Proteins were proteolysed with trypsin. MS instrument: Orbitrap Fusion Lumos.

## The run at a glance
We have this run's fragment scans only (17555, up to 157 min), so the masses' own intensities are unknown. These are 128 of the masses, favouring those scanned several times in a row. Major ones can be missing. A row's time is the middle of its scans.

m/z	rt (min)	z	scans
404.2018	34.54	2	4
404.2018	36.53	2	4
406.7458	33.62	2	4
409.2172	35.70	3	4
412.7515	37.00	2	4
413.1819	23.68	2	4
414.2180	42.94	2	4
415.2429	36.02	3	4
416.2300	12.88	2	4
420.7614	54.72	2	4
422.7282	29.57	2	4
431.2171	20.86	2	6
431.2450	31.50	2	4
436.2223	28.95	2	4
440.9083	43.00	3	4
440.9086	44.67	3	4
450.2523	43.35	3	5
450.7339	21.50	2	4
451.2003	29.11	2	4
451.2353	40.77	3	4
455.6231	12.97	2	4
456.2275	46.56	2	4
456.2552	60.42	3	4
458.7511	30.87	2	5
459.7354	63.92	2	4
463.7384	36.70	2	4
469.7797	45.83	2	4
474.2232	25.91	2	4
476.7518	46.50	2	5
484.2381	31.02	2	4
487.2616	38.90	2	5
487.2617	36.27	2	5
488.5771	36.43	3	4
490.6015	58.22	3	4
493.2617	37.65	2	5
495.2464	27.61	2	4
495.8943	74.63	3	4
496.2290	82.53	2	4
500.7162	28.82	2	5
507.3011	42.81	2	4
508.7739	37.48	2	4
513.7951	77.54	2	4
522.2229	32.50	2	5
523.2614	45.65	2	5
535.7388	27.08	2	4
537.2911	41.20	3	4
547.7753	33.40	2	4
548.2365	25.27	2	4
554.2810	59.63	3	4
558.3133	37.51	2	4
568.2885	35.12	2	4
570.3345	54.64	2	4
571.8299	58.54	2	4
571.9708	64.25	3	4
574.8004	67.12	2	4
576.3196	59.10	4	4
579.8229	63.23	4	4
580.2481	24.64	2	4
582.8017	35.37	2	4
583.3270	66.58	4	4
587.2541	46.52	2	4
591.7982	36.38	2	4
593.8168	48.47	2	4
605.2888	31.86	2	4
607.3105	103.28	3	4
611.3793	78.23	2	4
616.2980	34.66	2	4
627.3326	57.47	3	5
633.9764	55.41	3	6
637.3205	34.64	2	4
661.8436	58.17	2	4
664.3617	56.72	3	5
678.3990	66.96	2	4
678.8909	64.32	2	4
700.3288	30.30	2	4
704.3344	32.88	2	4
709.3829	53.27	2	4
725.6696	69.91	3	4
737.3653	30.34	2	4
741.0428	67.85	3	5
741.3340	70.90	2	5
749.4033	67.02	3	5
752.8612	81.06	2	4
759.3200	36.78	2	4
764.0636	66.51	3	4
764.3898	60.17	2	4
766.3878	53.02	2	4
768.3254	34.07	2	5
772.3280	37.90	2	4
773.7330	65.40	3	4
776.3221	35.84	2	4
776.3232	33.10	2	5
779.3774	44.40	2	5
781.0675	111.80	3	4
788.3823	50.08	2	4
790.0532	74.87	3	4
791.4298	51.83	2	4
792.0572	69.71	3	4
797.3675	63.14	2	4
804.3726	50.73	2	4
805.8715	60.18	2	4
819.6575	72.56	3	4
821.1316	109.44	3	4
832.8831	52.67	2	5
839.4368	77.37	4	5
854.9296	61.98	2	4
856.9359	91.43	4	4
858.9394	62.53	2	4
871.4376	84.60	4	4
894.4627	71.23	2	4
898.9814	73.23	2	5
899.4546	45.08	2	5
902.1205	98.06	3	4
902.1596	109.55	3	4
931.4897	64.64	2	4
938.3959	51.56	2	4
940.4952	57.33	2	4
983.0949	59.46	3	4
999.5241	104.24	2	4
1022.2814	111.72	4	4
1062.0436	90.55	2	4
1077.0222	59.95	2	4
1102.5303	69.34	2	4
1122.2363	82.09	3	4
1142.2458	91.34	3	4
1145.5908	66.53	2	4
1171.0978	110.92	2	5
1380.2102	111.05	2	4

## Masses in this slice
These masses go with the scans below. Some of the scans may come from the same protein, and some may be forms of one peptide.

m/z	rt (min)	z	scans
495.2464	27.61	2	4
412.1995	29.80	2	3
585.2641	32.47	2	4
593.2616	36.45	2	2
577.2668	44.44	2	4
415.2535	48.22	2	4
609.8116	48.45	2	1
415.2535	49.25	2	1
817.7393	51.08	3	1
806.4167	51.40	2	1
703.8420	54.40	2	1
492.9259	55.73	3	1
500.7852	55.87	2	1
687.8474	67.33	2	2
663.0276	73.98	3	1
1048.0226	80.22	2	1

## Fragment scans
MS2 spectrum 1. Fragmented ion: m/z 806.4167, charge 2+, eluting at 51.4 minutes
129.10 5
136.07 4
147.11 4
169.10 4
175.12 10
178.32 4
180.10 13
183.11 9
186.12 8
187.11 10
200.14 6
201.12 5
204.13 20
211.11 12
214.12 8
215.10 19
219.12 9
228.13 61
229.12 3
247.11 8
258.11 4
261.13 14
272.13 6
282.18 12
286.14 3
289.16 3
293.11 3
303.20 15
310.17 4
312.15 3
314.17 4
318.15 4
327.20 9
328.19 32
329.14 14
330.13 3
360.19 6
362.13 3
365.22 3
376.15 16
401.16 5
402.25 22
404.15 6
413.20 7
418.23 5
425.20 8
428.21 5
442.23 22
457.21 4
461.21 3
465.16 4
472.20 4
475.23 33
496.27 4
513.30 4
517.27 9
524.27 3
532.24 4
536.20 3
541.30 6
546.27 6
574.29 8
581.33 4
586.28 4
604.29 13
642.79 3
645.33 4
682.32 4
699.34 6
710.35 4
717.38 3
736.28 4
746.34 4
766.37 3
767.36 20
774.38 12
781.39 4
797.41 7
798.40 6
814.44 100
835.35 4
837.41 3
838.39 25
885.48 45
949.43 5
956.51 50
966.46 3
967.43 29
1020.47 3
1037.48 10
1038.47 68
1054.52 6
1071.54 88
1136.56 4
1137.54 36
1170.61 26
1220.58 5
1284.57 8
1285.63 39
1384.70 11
Assignments: int. AP at 169.10 | y1+ at 175.12 | int. TV-H2O at 183.11 | int. NV-CO at 186.12 | int. VD-CO at 187.11 | a2+ at 200.14 | int. TV at 201.12 | b2-NH3+ at 211.11 | int. NV at 214.12 | int. VD at 215.10 | b2+ at 228.13 | int. DL at 229.12 | int. DAA at 258.11 | int. VDA at 286.14 | y2+ at 289.16 | b3-NH3+ at 310.17 | int. VDV at 314.17 | b3+ at 327.20 | int. VDL at 328.19 | int. NVD at 329.14 | int. DVD at 330.13 | int. DVDA at 401.16 | y3+ at 402.25 | int. PTVD at 413.20 | b4-NH3+ at 425.20 | int. NVDV at 428.21 | b4+ at 442.23 | y4+ at 517.27 | b5-NH3+ at 524.27 | b5+ at 541.30 | y6+ at 717.38 | p-H2O++ at 797.41 | b8+ at 798.40 | y7+ at 814.44 | y8+ at 885.48 | y9+ at 956.51 | y10-NH3+ at 1054.52 | y10+ at 1071.54 | y11+ at 1170.61 | y12+ at 1285.63 | y13+ at 1384.70
Leading candidate: LNVDVDAAPTVDLNR, probability 75% / something unlisted, probability 25%

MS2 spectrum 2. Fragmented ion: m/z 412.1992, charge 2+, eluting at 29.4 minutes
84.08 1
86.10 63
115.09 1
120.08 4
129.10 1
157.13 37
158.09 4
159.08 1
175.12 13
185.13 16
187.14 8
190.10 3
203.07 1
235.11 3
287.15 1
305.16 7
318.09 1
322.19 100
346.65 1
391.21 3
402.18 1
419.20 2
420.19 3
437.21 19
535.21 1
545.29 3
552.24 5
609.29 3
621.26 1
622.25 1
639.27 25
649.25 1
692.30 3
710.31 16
Assignments: imm. L/I at 86.10 | imm. F at 120.08 | a2+ at 157.13 | y1-NH3+ at 158.09 | int. AS at 159.08 | y1+ at 175.12 | b2+ at 185.13 | int. SD at 203.07 | y2-NH3+ at 305.16 | int. SDD at 318.09 | y2+ at 322.19 | y6-H2O++ at 346.65 | y3-H2O+ at 419.20 | y3-NH3+ at 420.19 | y3+ at 437.21 | y4-NH3+ at 535.21 | y4+ at 552.24 | y5-H2O+ at 621.26 | y5-NH3+ at 622.25 | y5+ at 639.27 | y6-H2O+ at 692.30 | y6+ at 710.31
Leading candidate: LASDDFR, probability 99%

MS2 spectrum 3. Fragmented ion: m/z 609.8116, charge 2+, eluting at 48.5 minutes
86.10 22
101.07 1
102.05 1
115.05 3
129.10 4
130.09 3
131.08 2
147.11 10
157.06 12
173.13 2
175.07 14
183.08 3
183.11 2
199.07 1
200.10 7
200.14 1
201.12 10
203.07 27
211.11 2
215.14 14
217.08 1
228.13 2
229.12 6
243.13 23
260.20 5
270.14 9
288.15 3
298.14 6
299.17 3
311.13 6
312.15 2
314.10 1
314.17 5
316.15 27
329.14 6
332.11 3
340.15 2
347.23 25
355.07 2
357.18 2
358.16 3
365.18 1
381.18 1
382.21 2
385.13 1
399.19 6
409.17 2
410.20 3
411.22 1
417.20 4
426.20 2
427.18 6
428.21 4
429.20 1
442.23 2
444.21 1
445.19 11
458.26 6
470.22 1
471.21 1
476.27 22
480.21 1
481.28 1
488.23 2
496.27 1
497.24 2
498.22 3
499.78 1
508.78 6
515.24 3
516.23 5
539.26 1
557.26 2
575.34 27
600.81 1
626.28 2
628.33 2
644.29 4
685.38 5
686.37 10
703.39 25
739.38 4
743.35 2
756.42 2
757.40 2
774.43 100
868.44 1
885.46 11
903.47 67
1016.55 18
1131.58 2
Assignments: imm. L/I at 86.10 | imm. Q at 101.07 | imm. E at 102.05 | y1-H2O+ at 129.10 | y1-NH3+ at 130.09 | y1+ at 147.11 | int. SL-CO at 173.13 | a2+ at 175.07 | int. SL-H2O at 183.11 | int. ES-H2O at 199.07 | int. AQ at 200.10 | int. QV-CO at 200.14 | int. SL at 201.12 | b2+ at 203.07 | int. LE-CO at 215.14 | int. ES at 217.08 | int. QV at 228.13 | int. DL at 229.12 | int. LE at 243.13 | y2+ at 260.20 | a3+ at 288.15 | b3-H2O+ at 298.14 | int. AQV at 299.17 | int. EAQ-H2O at 311.13 | int. LEA at 314.17 | b3+ at 316.15 | int. EAQ at 329.14 | int. DLE-H2O at 340.15 | y3+ at 347.23 | int. QVE at 357.18 | int. DLE at 358.16 | a4+ at 417.20 | b4-H2O+ at 427.18 | int. EAQV at 428.21 | int. LEAQ at 442.23 | int. QVES at 444.21 | b4+ at 445.19 | y4-H2O+ at 458.26 | y4+ at 476.27 | a5+ at 488.23 | b5-H2O+ at 498.22 | y9-H2O++ at 499.78 | y9++ at 508.78 | b5+ at 516.23 | y5+ at 575.34 | p-H2O++ at 600.81 | b6-H2O+ at 626.28 | b6+ at 644.29 | y6-H2O+ at 685.38 | y6-NH3+ at 686.37 | y6+ at 703.39 | b7+ at 743.35 | y7-H2O+ at 756.42 | y7+ at 774.43 | y8-H2O+ at 885.46 | y8+ at 903.47 | y9+ at 1016.55 | y10+ at 1131.58
Leading candidate: SDLEAQVESLK, probability 99%

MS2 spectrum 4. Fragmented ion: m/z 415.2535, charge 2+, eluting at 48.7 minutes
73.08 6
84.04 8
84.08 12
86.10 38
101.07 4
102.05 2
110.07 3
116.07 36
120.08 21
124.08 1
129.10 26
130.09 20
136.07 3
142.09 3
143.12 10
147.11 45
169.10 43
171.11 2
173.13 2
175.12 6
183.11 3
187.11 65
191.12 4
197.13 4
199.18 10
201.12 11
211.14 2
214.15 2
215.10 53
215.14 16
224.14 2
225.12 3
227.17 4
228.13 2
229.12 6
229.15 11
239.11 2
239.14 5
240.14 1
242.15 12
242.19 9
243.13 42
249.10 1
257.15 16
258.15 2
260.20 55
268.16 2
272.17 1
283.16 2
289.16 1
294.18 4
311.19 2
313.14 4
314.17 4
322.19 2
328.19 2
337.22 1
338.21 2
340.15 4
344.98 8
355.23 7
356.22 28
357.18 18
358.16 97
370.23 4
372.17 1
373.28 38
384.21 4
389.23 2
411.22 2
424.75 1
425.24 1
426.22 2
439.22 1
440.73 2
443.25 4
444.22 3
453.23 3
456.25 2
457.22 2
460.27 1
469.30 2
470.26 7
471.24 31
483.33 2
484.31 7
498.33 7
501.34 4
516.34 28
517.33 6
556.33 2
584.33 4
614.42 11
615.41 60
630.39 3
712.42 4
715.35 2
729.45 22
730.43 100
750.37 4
Assignments: imm. E-H2O at 84.04 | imm. K-NH3 at 84.08 | imm. L/I at 86.10 | imm. E at 102.05 | a1+ at 116.07 | y1-H2O+ at 129.10 | y1-NH3+ at 130.09 | y1+ at 147.11 | a2+ at 187.11 | b2+ at 215.10 | y2-H2O+ at 242.19 | y2+ at 260.20 | int. ALE at 314.17 | b3+ at 328.19 | int. LEL-H2O at 338.21 | int. LEL at 356.22 | y3+ at 373.28 | b4-H2O+ at 439.22 | b4+ at 457.22 | int. LELL at 469.30 | y4-H2O+ at 484.31 | y5+ at 615.41
Leading candidate: E[Methyl]ALELLK, probability 80% / something unlisted, probability 20%

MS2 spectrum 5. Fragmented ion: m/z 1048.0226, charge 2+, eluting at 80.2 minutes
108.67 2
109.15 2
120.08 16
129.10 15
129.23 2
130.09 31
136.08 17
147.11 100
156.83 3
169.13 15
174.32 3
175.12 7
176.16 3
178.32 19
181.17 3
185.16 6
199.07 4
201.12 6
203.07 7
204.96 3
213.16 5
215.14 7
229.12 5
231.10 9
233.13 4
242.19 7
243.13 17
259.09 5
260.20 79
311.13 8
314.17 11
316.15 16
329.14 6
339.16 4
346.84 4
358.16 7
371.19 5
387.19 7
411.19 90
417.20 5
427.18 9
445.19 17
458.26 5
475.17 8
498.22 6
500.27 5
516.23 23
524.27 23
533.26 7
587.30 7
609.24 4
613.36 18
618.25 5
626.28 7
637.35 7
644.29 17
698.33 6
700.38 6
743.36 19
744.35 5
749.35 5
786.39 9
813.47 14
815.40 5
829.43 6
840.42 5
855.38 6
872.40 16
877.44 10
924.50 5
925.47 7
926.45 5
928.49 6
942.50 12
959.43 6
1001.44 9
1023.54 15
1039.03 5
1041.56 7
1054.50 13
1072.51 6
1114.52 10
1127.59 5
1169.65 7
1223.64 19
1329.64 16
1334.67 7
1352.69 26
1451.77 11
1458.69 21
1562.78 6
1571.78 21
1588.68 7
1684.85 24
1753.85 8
Assignments: y1-H2O+ at 129.10 | y1-NH3+ at 130.09 | y1+ at 147.11 | int. SL at 201.12 | b2+ at 203.07 | int. LE-CO at 215.14 | int. DL at 229.12 | int. EE-CO at 231.10 | y2-H2O+ at 242.19 | int. LE at 243.13 | int. EE at 259.09 | y2+ at 260.20 | int. EAQ-H2O at 311.13 | int. LEA at 314.17 | b3+ at 316.15 | int. EAQ at 329.14 | int. DLE at 358.16 | y3+ at 411.19 | a4+ at 417.20 | b4-H2O+ at 427.18 | b4+ at 445.19 | int. ESLK at 458.26 | b5-H2O+ at 498.22 | int. LKEE at 500.27 | b5+ at 516.23 | y4+ at 524.27 | b6-H2O+ at 626.28 | y5+ at 637.35 | b6+ at 644.29 | b7+ at 743.36 | b14++ at 786.39 | b8-NH3+ at 855.38 | b8+ at 872.40 | y7-H2O+ at 877.44 | b9+ at 959.43 | y8+ at 1023.54 | p-H2O++ at 1039.03 | b10-H2O+ at 1054.50 | b10+ at 1072.51 | y10+ at 1223.64 | b12+ at 1329.64 | y11-H2O+ at 1334.67 | y11+ at 1352.69 | y12+ at 1451.77 | b13+ at 1458.69 | y13-NH3+ at 1562.78 | b14+ at 1571.78 | b15+ at 1684.85
Leading candidate: SDLEAQVESLKEELLC[Trioxidation]LK, probability 45% / SDLEAQVESLKEELIC[Trioxidation]LK, probability 45%
The sequence fits with Ile and with Leu.

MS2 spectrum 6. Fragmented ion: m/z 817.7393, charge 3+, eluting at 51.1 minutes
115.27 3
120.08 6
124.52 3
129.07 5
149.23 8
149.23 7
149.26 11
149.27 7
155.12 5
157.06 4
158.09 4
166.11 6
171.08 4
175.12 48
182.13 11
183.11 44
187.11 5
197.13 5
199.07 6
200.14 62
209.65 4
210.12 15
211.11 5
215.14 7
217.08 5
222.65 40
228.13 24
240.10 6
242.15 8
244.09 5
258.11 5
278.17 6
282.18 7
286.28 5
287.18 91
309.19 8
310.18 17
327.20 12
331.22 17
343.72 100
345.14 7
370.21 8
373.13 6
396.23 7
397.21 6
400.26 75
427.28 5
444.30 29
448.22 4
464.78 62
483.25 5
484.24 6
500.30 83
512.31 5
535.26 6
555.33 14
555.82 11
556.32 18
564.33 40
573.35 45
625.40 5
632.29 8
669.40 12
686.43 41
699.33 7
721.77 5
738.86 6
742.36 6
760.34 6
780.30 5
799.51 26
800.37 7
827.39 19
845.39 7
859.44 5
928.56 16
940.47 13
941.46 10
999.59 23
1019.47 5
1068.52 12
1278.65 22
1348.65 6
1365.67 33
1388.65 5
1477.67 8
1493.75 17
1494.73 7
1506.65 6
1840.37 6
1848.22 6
Assignments: y1-NH3+ at 158.09 | y2++ at 166.11 | y1+ at 175.12 | int. VS at 187.11 | int. SE-H2O at 199.07 | a2+ at 200.14 | b2-H2O+ at 210.12 | b2-NH3+ at 211.11 | int. SE at 217.08 | y3++ at 222.65 | b2+ at 228.13 | int. EQ-H2O at 240.10 | int. QL at 242.15 | int. EQ at 258.11 | y4-H2O++ at 278.17 | y4++ at 287.18 | b3-H2O+ at 309.19 | b3-NH3+ at 310.18 | b3+ at 327.20 | y2+ at 331.22 | y5++ at 343.72 | int. SEQ at 345.14 | int. QLQ at 370.21 | b4-H2O+ at 396.23 | y6++ at 400.26 | y3-NH3+ at 427.28 | y3+ at 444.30 | y7++ at 464.78 | b5-H2O+ at 483.25 | b5-NH3+ at 484.24 | y8++ at 500.30 | y9-NH3++ at 555.82 | y4-NH3+ at 556.32 | y9++ at 564.33 | y4+ at 573.35 | y5-NH3+ at 669.40 | y5+ at 686.43 | b7-H2O+ at 699.33 | y12-NH3++ at 738.86 | y6+ at 799.51 | b8-H2O+ at 827.39 | b8+ at 845.39 | y7+ at 928.56 | b9-H2O+ at 940.47 | b9-NH3+ at 941.46 | y8+ at 999.59 | y10+ at 1278.65 | y11-NH3+ at 1348.65 | y11+ at 1365.67 | y12+ at 1493.75
Leading candidate: QVVSSSEQLQSC[Trioxidation]QAEIIELRR, probability 90%

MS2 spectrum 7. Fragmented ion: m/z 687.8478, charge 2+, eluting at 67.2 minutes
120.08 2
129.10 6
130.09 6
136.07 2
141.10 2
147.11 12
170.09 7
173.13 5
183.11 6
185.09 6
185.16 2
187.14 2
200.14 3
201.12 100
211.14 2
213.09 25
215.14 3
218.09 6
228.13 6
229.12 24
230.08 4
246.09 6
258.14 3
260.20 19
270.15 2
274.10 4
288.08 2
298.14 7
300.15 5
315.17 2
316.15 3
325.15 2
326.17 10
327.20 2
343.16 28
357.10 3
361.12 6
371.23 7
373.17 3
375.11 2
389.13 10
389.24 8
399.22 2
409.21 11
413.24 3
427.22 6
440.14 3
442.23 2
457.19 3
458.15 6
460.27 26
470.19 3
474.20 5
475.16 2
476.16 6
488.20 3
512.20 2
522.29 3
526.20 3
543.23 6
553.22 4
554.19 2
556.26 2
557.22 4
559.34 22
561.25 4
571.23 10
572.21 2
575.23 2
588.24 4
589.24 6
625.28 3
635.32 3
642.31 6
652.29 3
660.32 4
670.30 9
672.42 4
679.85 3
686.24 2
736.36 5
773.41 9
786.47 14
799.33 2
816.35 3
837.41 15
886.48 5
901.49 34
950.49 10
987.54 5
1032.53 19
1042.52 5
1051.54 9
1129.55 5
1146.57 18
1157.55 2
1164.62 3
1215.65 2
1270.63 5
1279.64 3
Assignments: y1-H2O+ at 129.10 | y1-NH3+ at 130.09 | y1+ at 147.11 | a2+ at 201.12 | int. NM-CO at 218.09 | b2+ at 229.12 | int. NM at 246.09 | y2+ at 260.20 | int. LGE at 300.15 | a3+ at 315.17 | b3-H2O+ at 325.15 | int. NVL at 327.20 | b3+ at 343.16 | y3-H2O+ at 371.23 | y3+ at 389.24 | int. VLGE at 399.22 | int. LGEL at 413.24 | b4+ at 474.20 | y5+ at 559.34 | b7-NH3+ at 799.33 | b7+ at 816.35 | y8+ at 901.49 | y9+ at 1032.53 | y10-NH3+ at 1129.55 | y10+ at 1146.57
Leading candidate: VENMENVLGELK, probability 50% / VEMNENVLGELK, probability 20% / something unlisted, probability 30%
The order of two neighbouring residues is in doubt.

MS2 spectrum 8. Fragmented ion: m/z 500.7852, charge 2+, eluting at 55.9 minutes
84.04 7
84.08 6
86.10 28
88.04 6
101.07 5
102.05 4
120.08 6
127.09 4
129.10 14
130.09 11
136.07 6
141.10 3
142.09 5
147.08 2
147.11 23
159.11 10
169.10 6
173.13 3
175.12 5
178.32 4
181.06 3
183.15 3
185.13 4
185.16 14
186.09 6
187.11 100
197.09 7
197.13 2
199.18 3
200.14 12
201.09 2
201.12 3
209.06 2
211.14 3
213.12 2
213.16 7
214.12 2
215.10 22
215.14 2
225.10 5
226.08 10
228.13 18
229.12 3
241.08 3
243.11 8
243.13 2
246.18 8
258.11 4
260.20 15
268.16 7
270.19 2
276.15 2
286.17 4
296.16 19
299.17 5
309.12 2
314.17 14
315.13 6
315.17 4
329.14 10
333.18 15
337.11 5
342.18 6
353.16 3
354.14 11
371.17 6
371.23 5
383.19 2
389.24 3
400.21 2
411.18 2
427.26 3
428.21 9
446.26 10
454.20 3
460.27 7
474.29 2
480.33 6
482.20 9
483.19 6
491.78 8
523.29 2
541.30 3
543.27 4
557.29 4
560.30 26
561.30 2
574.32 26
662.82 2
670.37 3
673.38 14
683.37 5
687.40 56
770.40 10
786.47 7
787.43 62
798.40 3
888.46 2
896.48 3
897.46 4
Assignments: no ion series assigned
Leading candidate: no confident match
Several fragments fit a peptide of similar m/z: DVNINIGEK/2 at m/z 501.26, with y1+ at 147.11 | b2+ at 215.10 | y2+ at 276.15 | b3+ at 329.14 | y3+ at 333.18 | y4+ at 446.26 | y5+ at 560.30 | y6+ at 673.38 | y7+ at 787.43

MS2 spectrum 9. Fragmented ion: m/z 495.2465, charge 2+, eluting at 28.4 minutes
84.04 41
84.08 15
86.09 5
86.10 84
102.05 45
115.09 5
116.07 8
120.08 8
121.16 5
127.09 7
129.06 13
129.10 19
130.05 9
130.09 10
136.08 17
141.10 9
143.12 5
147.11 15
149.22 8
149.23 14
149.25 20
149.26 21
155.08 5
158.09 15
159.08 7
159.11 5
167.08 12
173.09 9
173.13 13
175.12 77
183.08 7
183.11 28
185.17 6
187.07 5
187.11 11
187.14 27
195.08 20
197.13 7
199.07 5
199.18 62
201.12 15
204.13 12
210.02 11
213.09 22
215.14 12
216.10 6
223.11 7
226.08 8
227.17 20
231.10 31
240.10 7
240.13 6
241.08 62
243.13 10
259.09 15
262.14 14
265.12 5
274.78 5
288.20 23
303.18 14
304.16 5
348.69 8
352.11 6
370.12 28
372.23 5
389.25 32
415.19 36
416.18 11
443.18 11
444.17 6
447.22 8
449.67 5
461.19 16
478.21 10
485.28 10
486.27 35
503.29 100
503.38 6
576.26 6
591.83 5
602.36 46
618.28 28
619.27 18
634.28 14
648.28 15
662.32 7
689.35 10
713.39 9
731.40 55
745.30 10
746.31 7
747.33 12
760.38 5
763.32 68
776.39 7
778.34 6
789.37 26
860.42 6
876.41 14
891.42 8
Assignments: imm. E-H2O at 84.04 | imm. L/I at 86.10 | a1+ at 102.05 | y1-NH3+ at 158.09 | y1+ at 175.12 | a2+ at 231.10 | b2-H2O+ at 241.08 | b2+ at 259.09 | y2+ at 288.20 | b3-H2O+ at 370.12 | y3-NH3+ at 372.23 | y3+ at 389.25 | y4-H2O+ at 485.28 | y4-NH3+ at 486.27 | y4+ at 503.29 | y5+ at 602.36 | y6-H2O+ at 713.39 | y6+ at 731.40
Leading candidate: EEEVNTLR, probability 99%

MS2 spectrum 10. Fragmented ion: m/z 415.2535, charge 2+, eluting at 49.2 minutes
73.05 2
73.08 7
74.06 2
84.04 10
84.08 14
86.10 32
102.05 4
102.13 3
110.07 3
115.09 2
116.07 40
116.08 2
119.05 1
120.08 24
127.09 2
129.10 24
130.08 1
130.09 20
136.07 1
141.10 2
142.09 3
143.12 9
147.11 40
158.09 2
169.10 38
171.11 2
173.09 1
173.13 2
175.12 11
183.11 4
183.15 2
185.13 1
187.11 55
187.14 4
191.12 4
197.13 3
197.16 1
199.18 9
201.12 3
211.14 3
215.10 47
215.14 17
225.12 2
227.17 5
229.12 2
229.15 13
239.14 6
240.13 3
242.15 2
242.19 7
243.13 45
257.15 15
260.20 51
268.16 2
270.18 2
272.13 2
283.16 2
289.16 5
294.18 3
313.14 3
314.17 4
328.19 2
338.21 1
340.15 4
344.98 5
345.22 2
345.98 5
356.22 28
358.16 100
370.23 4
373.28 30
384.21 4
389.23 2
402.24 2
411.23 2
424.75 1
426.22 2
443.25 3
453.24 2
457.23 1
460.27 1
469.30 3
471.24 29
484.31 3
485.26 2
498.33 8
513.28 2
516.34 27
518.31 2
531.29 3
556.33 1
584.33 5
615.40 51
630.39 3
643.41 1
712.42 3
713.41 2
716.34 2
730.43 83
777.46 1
Assignments: imm. E-H2O at 84.04 | imm. K-NH3 at 84.08 | imm. L/I at 86.10 | imm. E at 102.05 | a1+ at 116.07 | y1-H2O+ at 129.10 | y1-NH3+ at 130.09 | y1+ at 147.11 | a2+ at 187.11 | b2+ at 215.10 | y2-H2O+ at 242.19 | y2+ at 260.20 | int. ALE at 314.17 | b3+ at 328.19 | int. LEL-H2O at 338.21 | int. LEL at 356.22 | y3+ at 373.28 | b4+ at 457.23 | int. LELL at 469.30 | y4-H2O+ at 484.31 | y5+ at 615.40
Leading candidate: E[Methyl]ALELLK, probability 80% / something unlisted, probability 20%

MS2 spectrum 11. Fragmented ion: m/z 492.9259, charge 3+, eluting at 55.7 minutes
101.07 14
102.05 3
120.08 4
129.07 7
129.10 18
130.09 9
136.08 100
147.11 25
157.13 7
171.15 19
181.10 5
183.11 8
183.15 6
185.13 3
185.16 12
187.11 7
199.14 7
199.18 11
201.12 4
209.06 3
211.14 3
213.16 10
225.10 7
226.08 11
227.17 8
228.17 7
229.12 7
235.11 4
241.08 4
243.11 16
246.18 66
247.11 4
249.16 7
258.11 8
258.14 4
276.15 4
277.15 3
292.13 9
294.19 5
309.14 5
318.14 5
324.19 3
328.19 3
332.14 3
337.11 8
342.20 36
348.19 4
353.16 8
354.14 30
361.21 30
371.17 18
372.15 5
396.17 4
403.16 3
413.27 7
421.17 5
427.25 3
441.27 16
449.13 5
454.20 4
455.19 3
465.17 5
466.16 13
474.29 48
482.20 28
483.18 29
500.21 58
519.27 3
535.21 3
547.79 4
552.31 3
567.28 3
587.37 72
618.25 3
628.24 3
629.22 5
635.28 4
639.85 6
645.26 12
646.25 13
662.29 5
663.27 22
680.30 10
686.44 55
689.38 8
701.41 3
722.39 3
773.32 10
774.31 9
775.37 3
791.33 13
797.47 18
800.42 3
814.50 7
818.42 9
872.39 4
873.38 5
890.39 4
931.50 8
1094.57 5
Assignments: a1+ at 101.07 | imm. E at 102.05 | y1-H2O+ at 129.10 | y1-NH3+ at 130.09 | imm. Y at 136.08 | y1+ at 147.11 | int. VL-CO at 185.16 | int. LL-CO at 199.18 | int. LD-CO at 201.12 | int. VL at 213.16 | b2-H2O+ at 225.10 | b2-NH3+ at 226.08 | int. LL at 227.17 | y2-H2O+ at 228.17 | int. LD at 229.12 | b2+ at 243.11 | y2+ at 246.18 | int. QE at 258.11 | int. YQ at 292.13 | y5++ at 294.19 | int. LDV at 328.19 | int. LLD at 342.20 | b3-H2O+ at 353.16 | b3-NH3+ at 354.14 | y3+ at 361.21 | b3+ at 371.17 | int. QEY-H2O at 403.16 | int. QEY at 421.17 | int. VLLD at 441.27 | y4+ at 474.29 | b4-H2O+ at 482.20 | b4-NH3+ at 483.18 | b4+ at 500.21 | int. NQEY at 535.21 | y5+ at 587.37 | a5+ at 635.28 | b5-H2O+ at 645.26 | b5-NH3+ at 646.25 | b5+ at 663.27 | y6+ at 686.44 | b6-H2O+ at 773.32 | b6-NH3+ at 774.31 | b6+ at 791.33 | y7-NH3+ at 797.47 | y7+ at 814.50 | b7-H2O+ at 872.39 | b7-NH3+ at 873.38 | b7+ at 890.39
Leading candidate: QNQEYQVLLDVK, probability 99%

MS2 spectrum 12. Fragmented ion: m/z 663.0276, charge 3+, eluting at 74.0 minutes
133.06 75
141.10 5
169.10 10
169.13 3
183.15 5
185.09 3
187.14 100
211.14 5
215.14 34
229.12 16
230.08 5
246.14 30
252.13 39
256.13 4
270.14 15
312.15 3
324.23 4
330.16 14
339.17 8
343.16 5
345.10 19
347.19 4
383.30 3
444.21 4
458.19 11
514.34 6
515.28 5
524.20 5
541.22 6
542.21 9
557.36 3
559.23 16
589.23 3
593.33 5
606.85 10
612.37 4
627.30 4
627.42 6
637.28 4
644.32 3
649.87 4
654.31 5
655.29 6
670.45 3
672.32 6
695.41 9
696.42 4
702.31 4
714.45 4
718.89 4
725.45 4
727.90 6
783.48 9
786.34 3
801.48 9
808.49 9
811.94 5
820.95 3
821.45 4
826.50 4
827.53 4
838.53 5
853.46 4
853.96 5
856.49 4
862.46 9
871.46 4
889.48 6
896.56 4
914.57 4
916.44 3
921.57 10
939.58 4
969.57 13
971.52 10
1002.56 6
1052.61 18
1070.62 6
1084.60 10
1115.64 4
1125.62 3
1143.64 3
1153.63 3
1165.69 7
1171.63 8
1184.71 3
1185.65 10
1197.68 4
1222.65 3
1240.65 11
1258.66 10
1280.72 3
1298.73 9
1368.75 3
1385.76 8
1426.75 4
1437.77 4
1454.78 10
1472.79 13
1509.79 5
Assignments: y1+ at 133.06 | int. SP at 185.09 | a2+ at 187.14 | b2+ at 215.14 | y2-NH3+ at 229.12 | int. DN at 230.08 | y2+ at 246.14 | b3-H2O+ at 312.15 | b3+ at 330.16 | int. LDN at 343.16 | int. DND at 345.10 | y3+ at 347.19 | b4+ at 444.21 | int. LDND at 458.19 | b5-H2O+ at 541.22 | b5-NH3+ at 542.21 | b5+ at 559.23 | a6+ at 644.32 | y12-NH3++ at 649.87 | b6-H2O+ at 654.31 | b6-NH3+ at 655.29 | b6+ at 672.32 | b7-NH3+ at 786.34 | b15-H2O++ at 811.94 | b15++ at 820.95 | b15++ iso1 at 821.45 | b16-H2O++ at 862.46 | b16++ at 871.46 | b8+ at 916.44 | y12-NH3+ at 1298.73 | b13-H2O+ at 1426.75
Leading candidate: TLDNDIMLIKLSSPVTLN, probability 99%

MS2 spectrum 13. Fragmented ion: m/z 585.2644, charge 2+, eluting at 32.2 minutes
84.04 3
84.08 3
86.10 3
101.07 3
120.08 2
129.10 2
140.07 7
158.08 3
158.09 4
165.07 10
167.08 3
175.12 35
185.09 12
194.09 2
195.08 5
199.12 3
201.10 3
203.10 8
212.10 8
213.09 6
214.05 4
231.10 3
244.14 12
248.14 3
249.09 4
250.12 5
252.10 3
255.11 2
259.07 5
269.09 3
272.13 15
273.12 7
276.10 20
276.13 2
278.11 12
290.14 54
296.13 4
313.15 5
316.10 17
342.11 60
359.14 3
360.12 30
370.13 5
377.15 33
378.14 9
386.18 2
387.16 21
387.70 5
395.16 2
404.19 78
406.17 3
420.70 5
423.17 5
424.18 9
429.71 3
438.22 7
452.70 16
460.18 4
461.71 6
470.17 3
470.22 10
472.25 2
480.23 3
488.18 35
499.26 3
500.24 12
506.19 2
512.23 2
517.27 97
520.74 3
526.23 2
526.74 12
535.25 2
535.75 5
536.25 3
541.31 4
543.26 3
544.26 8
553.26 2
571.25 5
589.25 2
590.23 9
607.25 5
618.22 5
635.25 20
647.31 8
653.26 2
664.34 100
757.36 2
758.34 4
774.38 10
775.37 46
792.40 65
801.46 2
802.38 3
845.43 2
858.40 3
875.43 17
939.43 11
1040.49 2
Assignments: imm. E-H2O at 84.04 | imm. L/I at 86.10 | imm. Q at 101.07 | imm. F at 120.08 | y1-NH3+ at 158.09 | y1+ at 175.12 | a2+ at 203.10 | b2-H2O+ at 213.09 | b2+ at 231.10 | int. QF-CO at 248.14 | int. TM[Oxidation] at 249.09 | y2-H2O+ at 272.13 | y2-NH3+ at 273.12 | int. M[Oxidation]Q at 276.10 | int. QF at 276.13 | y2+ at 290.14 | int. TM[Oxidation]Q-H2O at 359.14 | b3-H2O+ at 360.12 | int. TM[Oxidation]Q at 377.15 | y3-H2O+ at 386.18 | y3-NH3+ at 387.16 | y6-H2O++ at 387.70 | y3+ at 404.19 | int. M[Oxidation]QF at 423.17 | y7-CH4SO++ at 438.22 | y7-NH3++ at 461.71 | y7++ at 470.22 | b4-H2O+ at 488.18 | y4-H2O+ at 499.26 | y4-NH3+ at 500.24 | b4+ at 506.19 | y8-NH3++ at 512.23 | y4+ at 517.27 | y8++ at 520.74 | b5-H2O+ at 635.25 | y5-NH3+ at 647.31 | b5+ at 653.26 | y5+ at 664.34 | y6-H2O+ at 774.38 | y6-NH3+ at 775.37 | y6+ at 792.40 | y7-CH4SO+ at 875.43 | y7+ at 939.43
Leading candidate: ETM[Oxidation]QFLNDR, probability 99%

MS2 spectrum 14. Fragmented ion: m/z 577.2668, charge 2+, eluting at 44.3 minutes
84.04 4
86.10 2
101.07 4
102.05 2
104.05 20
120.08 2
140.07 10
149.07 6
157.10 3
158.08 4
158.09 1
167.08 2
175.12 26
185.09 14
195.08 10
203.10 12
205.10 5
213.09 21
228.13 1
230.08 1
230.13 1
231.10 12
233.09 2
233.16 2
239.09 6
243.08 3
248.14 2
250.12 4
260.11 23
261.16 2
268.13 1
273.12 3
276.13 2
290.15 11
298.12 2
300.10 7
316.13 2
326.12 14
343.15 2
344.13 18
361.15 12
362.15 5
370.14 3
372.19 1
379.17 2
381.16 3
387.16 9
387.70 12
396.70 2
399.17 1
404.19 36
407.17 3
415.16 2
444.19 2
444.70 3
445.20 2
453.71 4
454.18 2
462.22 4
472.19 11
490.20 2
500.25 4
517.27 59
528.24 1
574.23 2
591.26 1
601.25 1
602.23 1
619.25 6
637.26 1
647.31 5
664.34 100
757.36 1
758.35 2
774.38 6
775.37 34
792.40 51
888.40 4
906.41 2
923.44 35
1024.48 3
Against scan 13, this peptide measures about 16.00 Da lighter. Shared peaks include that scan's b2+, y1+, y2+, y3+, y4+, y5+ and y6+. Shifted by that mass, divided by the ion's charge: that scan's b5+ to 637.26, y7+ to 923.44, y7++ to 462.22.
Assignments: imm. E-H2O at 84.04 | imm. L/I at 86.10 | imm. Q at 101.07 | a1+ at 102.05 | imm. M at 104.05 | imm. F at 120.08 | y1-NH3+ at 158.09 | y1+ at 175.12 | a2+ at 203.10 | int. TM-CO at 205.10 | b2-H2O+ at 213.09 | int. LN at 228.13 | int. ND at 230.08 | b2+ at 231.10 | int. TM at 233.09 | int. FL-CO at 233.16 | int. QF-CO at 248.14 | int. MQ at 260.11 | int. FL at 261.16 | y2-NH3+ at 273.12 | int. QF at 276.13 | y2+ at 290.15 | int. TMQ-H2O at 343.15 | b3-H2O+ at 344.13 | int. TMQ at 361.15 | y3-NH3+ at 387.16 | y6-H2O++ at 387.70 | y6++ at 396.70 | y3+ at 404.19 | int. MQF at 407.17 | y7-NH3++ at 453.71 | y7++ at 462.22 | b4-H2O+ at 472.19 | y4-NH3+ at 500.25 | y4+ at 517.27 | b5-H2O+ at 619.25 | b5+ at 637.26 | y5-NH3+ at 647.31 | y5+ at 664.34 | y6-H2O+ at 774.38 | y6-NH3+ at 775.37 | y6+ at 792.40 | y7-NH3+ at 906.41 | y7+ at 923.44 | y8+ at 1024.48
Leading candidate: ETMQFLNDR, probability 99%

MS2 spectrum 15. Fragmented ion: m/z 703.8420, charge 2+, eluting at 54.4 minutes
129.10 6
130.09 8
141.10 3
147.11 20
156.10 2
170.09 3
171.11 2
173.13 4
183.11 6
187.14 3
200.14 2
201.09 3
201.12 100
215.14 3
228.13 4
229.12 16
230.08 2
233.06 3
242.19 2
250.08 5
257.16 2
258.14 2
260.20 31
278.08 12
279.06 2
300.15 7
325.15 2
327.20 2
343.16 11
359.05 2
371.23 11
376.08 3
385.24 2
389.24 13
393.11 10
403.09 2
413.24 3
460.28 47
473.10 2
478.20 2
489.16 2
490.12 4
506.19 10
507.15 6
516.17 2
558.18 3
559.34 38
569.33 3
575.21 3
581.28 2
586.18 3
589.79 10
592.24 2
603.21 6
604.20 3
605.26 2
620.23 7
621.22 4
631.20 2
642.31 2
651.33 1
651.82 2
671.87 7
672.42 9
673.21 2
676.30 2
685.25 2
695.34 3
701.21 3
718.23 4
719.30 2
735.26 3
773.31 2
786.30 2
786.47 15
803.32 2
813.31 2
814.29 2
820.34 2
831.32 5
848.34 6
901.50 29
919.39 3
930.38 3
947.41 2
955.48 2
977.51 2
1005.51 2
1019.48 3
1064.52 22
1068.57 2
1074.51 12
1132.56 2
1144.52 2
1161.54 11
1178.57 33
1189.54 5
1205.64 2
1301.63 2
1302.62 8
Assignments: y1-H2O+ at 129.10 | y1-NH3+ at 130.09 | y1+ at 147.11 | int. LG at 171.11 | a2+ at 201.12 | b2+ at 229.12 | y2-H2O+ at 242.19 | int. NM[Dioxidation]-CO at 250.08 | y2+ at 260.20 | int. NM[Dioxidation] at 278.08 | int. LGE at 300.15 | b3-H2O+ at 325.15 | int. NVL at 327.20 | b3+ at 343.16 | y3-H2O+ at 371.23 | y3+ at 389.24 | int. LGEL at 413.24 | a4+ at 478.20 | b4-NH3+ at 489.16 | b4+ at 506.19 | y5+ at 559.34 | y10-NH3++ at 581.28 | y10++ at 589.79 | a7+ at 820.34 | b7-NH3+ at 831.32 | b7+ at 848.34 | y8+ at 901.50 | y9+ at 1064.52 | y10-NH3+ at 1161.54 | y10+ at 1178.57
Leading candidate: VENM[Dioxidation]ENVLGELK, probability 70% / something unlisted, probability 30%

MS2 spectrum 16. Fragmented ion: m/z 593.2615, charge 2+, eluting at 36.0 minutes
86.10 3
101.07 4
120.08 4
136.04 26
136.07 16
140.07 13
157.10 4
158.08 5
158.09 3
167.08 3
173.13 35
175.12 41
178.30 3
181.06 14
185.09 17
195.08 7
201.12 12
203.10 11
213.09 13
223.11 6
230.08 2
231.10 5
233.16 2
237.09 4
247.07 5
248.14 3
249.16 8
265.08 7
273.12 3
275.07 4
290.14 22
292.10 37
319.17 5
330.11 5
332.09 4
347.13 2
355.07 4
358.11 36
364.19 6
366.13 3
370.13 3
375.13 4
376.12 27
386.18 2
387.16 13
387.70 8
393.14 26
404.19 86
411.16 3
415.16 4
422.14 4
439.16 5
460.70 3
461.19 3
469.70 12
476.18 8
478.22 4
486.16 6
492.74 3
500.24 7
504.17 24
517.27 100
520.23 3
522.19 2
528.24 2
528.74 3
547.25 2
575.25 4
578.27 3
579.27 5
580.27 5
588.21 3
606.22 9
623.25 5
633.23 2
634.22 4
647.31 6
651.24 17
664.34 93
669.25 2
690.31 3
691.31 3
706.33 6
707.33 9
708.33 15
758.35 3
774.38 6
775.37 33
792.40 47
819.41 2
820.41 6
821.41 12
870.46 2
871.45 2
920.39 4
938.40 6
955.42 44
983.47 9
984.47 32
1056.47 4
Relative to scan 14, the neutral mass is about 31.99 Da heavier. Shared peaks include scan 14's b2+, y1+, y2+, y3+, y4+, y5+ and y6+. Moved by the same mass, divided by the ion's charge: scan 14's b5+ to 669.25, y7+ to 955.42, y7++ to 478.22, y8+ to 1056.47.
Assignments: imm. L/I at 86.10 | imm. Q at 101.07 | imm. F at 120.08 | y1-NH3+ at 158.09 | y1+ at 175.12 | a2+ at 203.10 | b2-H2O+ at 213.09 | int. ND at 230.08 | b2+ at 231.10 | int. TM[Dioxidation]-CO at 237.09 | int. TM[Dioxidation]-H2O at 247.07 | int. TM[Dioxidation] at 265.08 | y2-NH3+ at 273.12 | y2+ at 290.14 | int. M[Dioxidation]Q at 292.10 | a3+ at 366.13 | int. TM[Dioxidation]Q-H2O at 375.13 | b3-H2O+ at 376.12 | y3-H2O+ at 386.18 | y3-NH3+ at 387.16 | y6-H2O++ at 387.70 | int. TM[Dioxidation]Q at 393.14 | y3+ at 404.19 | int. M[Dioxidation]QF at 439.16 | y7-NH3++ at 469.70 | y7++ at 478.22 | y4-NH3+ at 500.24 | b4-H2O+ at 504.17 | y4+ at 517.27 | y8-NH3++ at 520.23 | b4+ at 522.19 | y8++ at 528.74 | y5-NH3+ at 647.31 | b5-H2O+ at 651.24 | y5+ at 664.34 | b5+ at 669.25 | y6-H2O+ at 774.38 | y6-NH3+ at 775.37 | y6+ at 792.40 | y7-NH3+ at 938.40 | y7+ at 955.42 | y8+ at 1056.47
Leading candidate: ETM[Dioxidation]QFLNDR, probability 90%

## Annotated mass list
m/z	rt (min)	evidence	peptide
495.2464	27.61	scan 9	EEEVNTLR
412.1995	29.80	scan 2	LASDDFR
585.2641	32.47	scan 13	ETM[Oxidation]QFLNDR
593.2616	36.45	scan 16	ETM[Dioxidation]QFLNDR
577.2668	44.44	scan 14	ETMQFLNDR
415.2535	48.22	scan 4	E[Methyl]ALELLK (uncertain)
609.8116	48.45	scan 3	SDLEAQVESLK
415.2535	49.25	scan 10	E[Methyl]ALELLK (uncertain)
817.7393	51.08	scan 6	QVVSSSEQLQSC[Trioxidation]QAEIIELRR
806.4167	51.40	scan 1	LNVDVDAAPTVDLNR (uncertain)
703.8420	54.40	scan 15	VENM[Dioxidation]ENVLGELK (uncertain)
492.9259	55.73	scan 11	QNQEYQVLLDVK
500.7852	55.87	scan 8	no label
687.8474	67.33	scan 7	VENMENVLGELK (uncertain)
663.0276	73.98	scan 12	TLDNDIMLIKLSSPVTLN
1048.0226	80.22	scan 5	SDLEAQVESLKEELLC[Trioxidation]LK (I or L uncertain)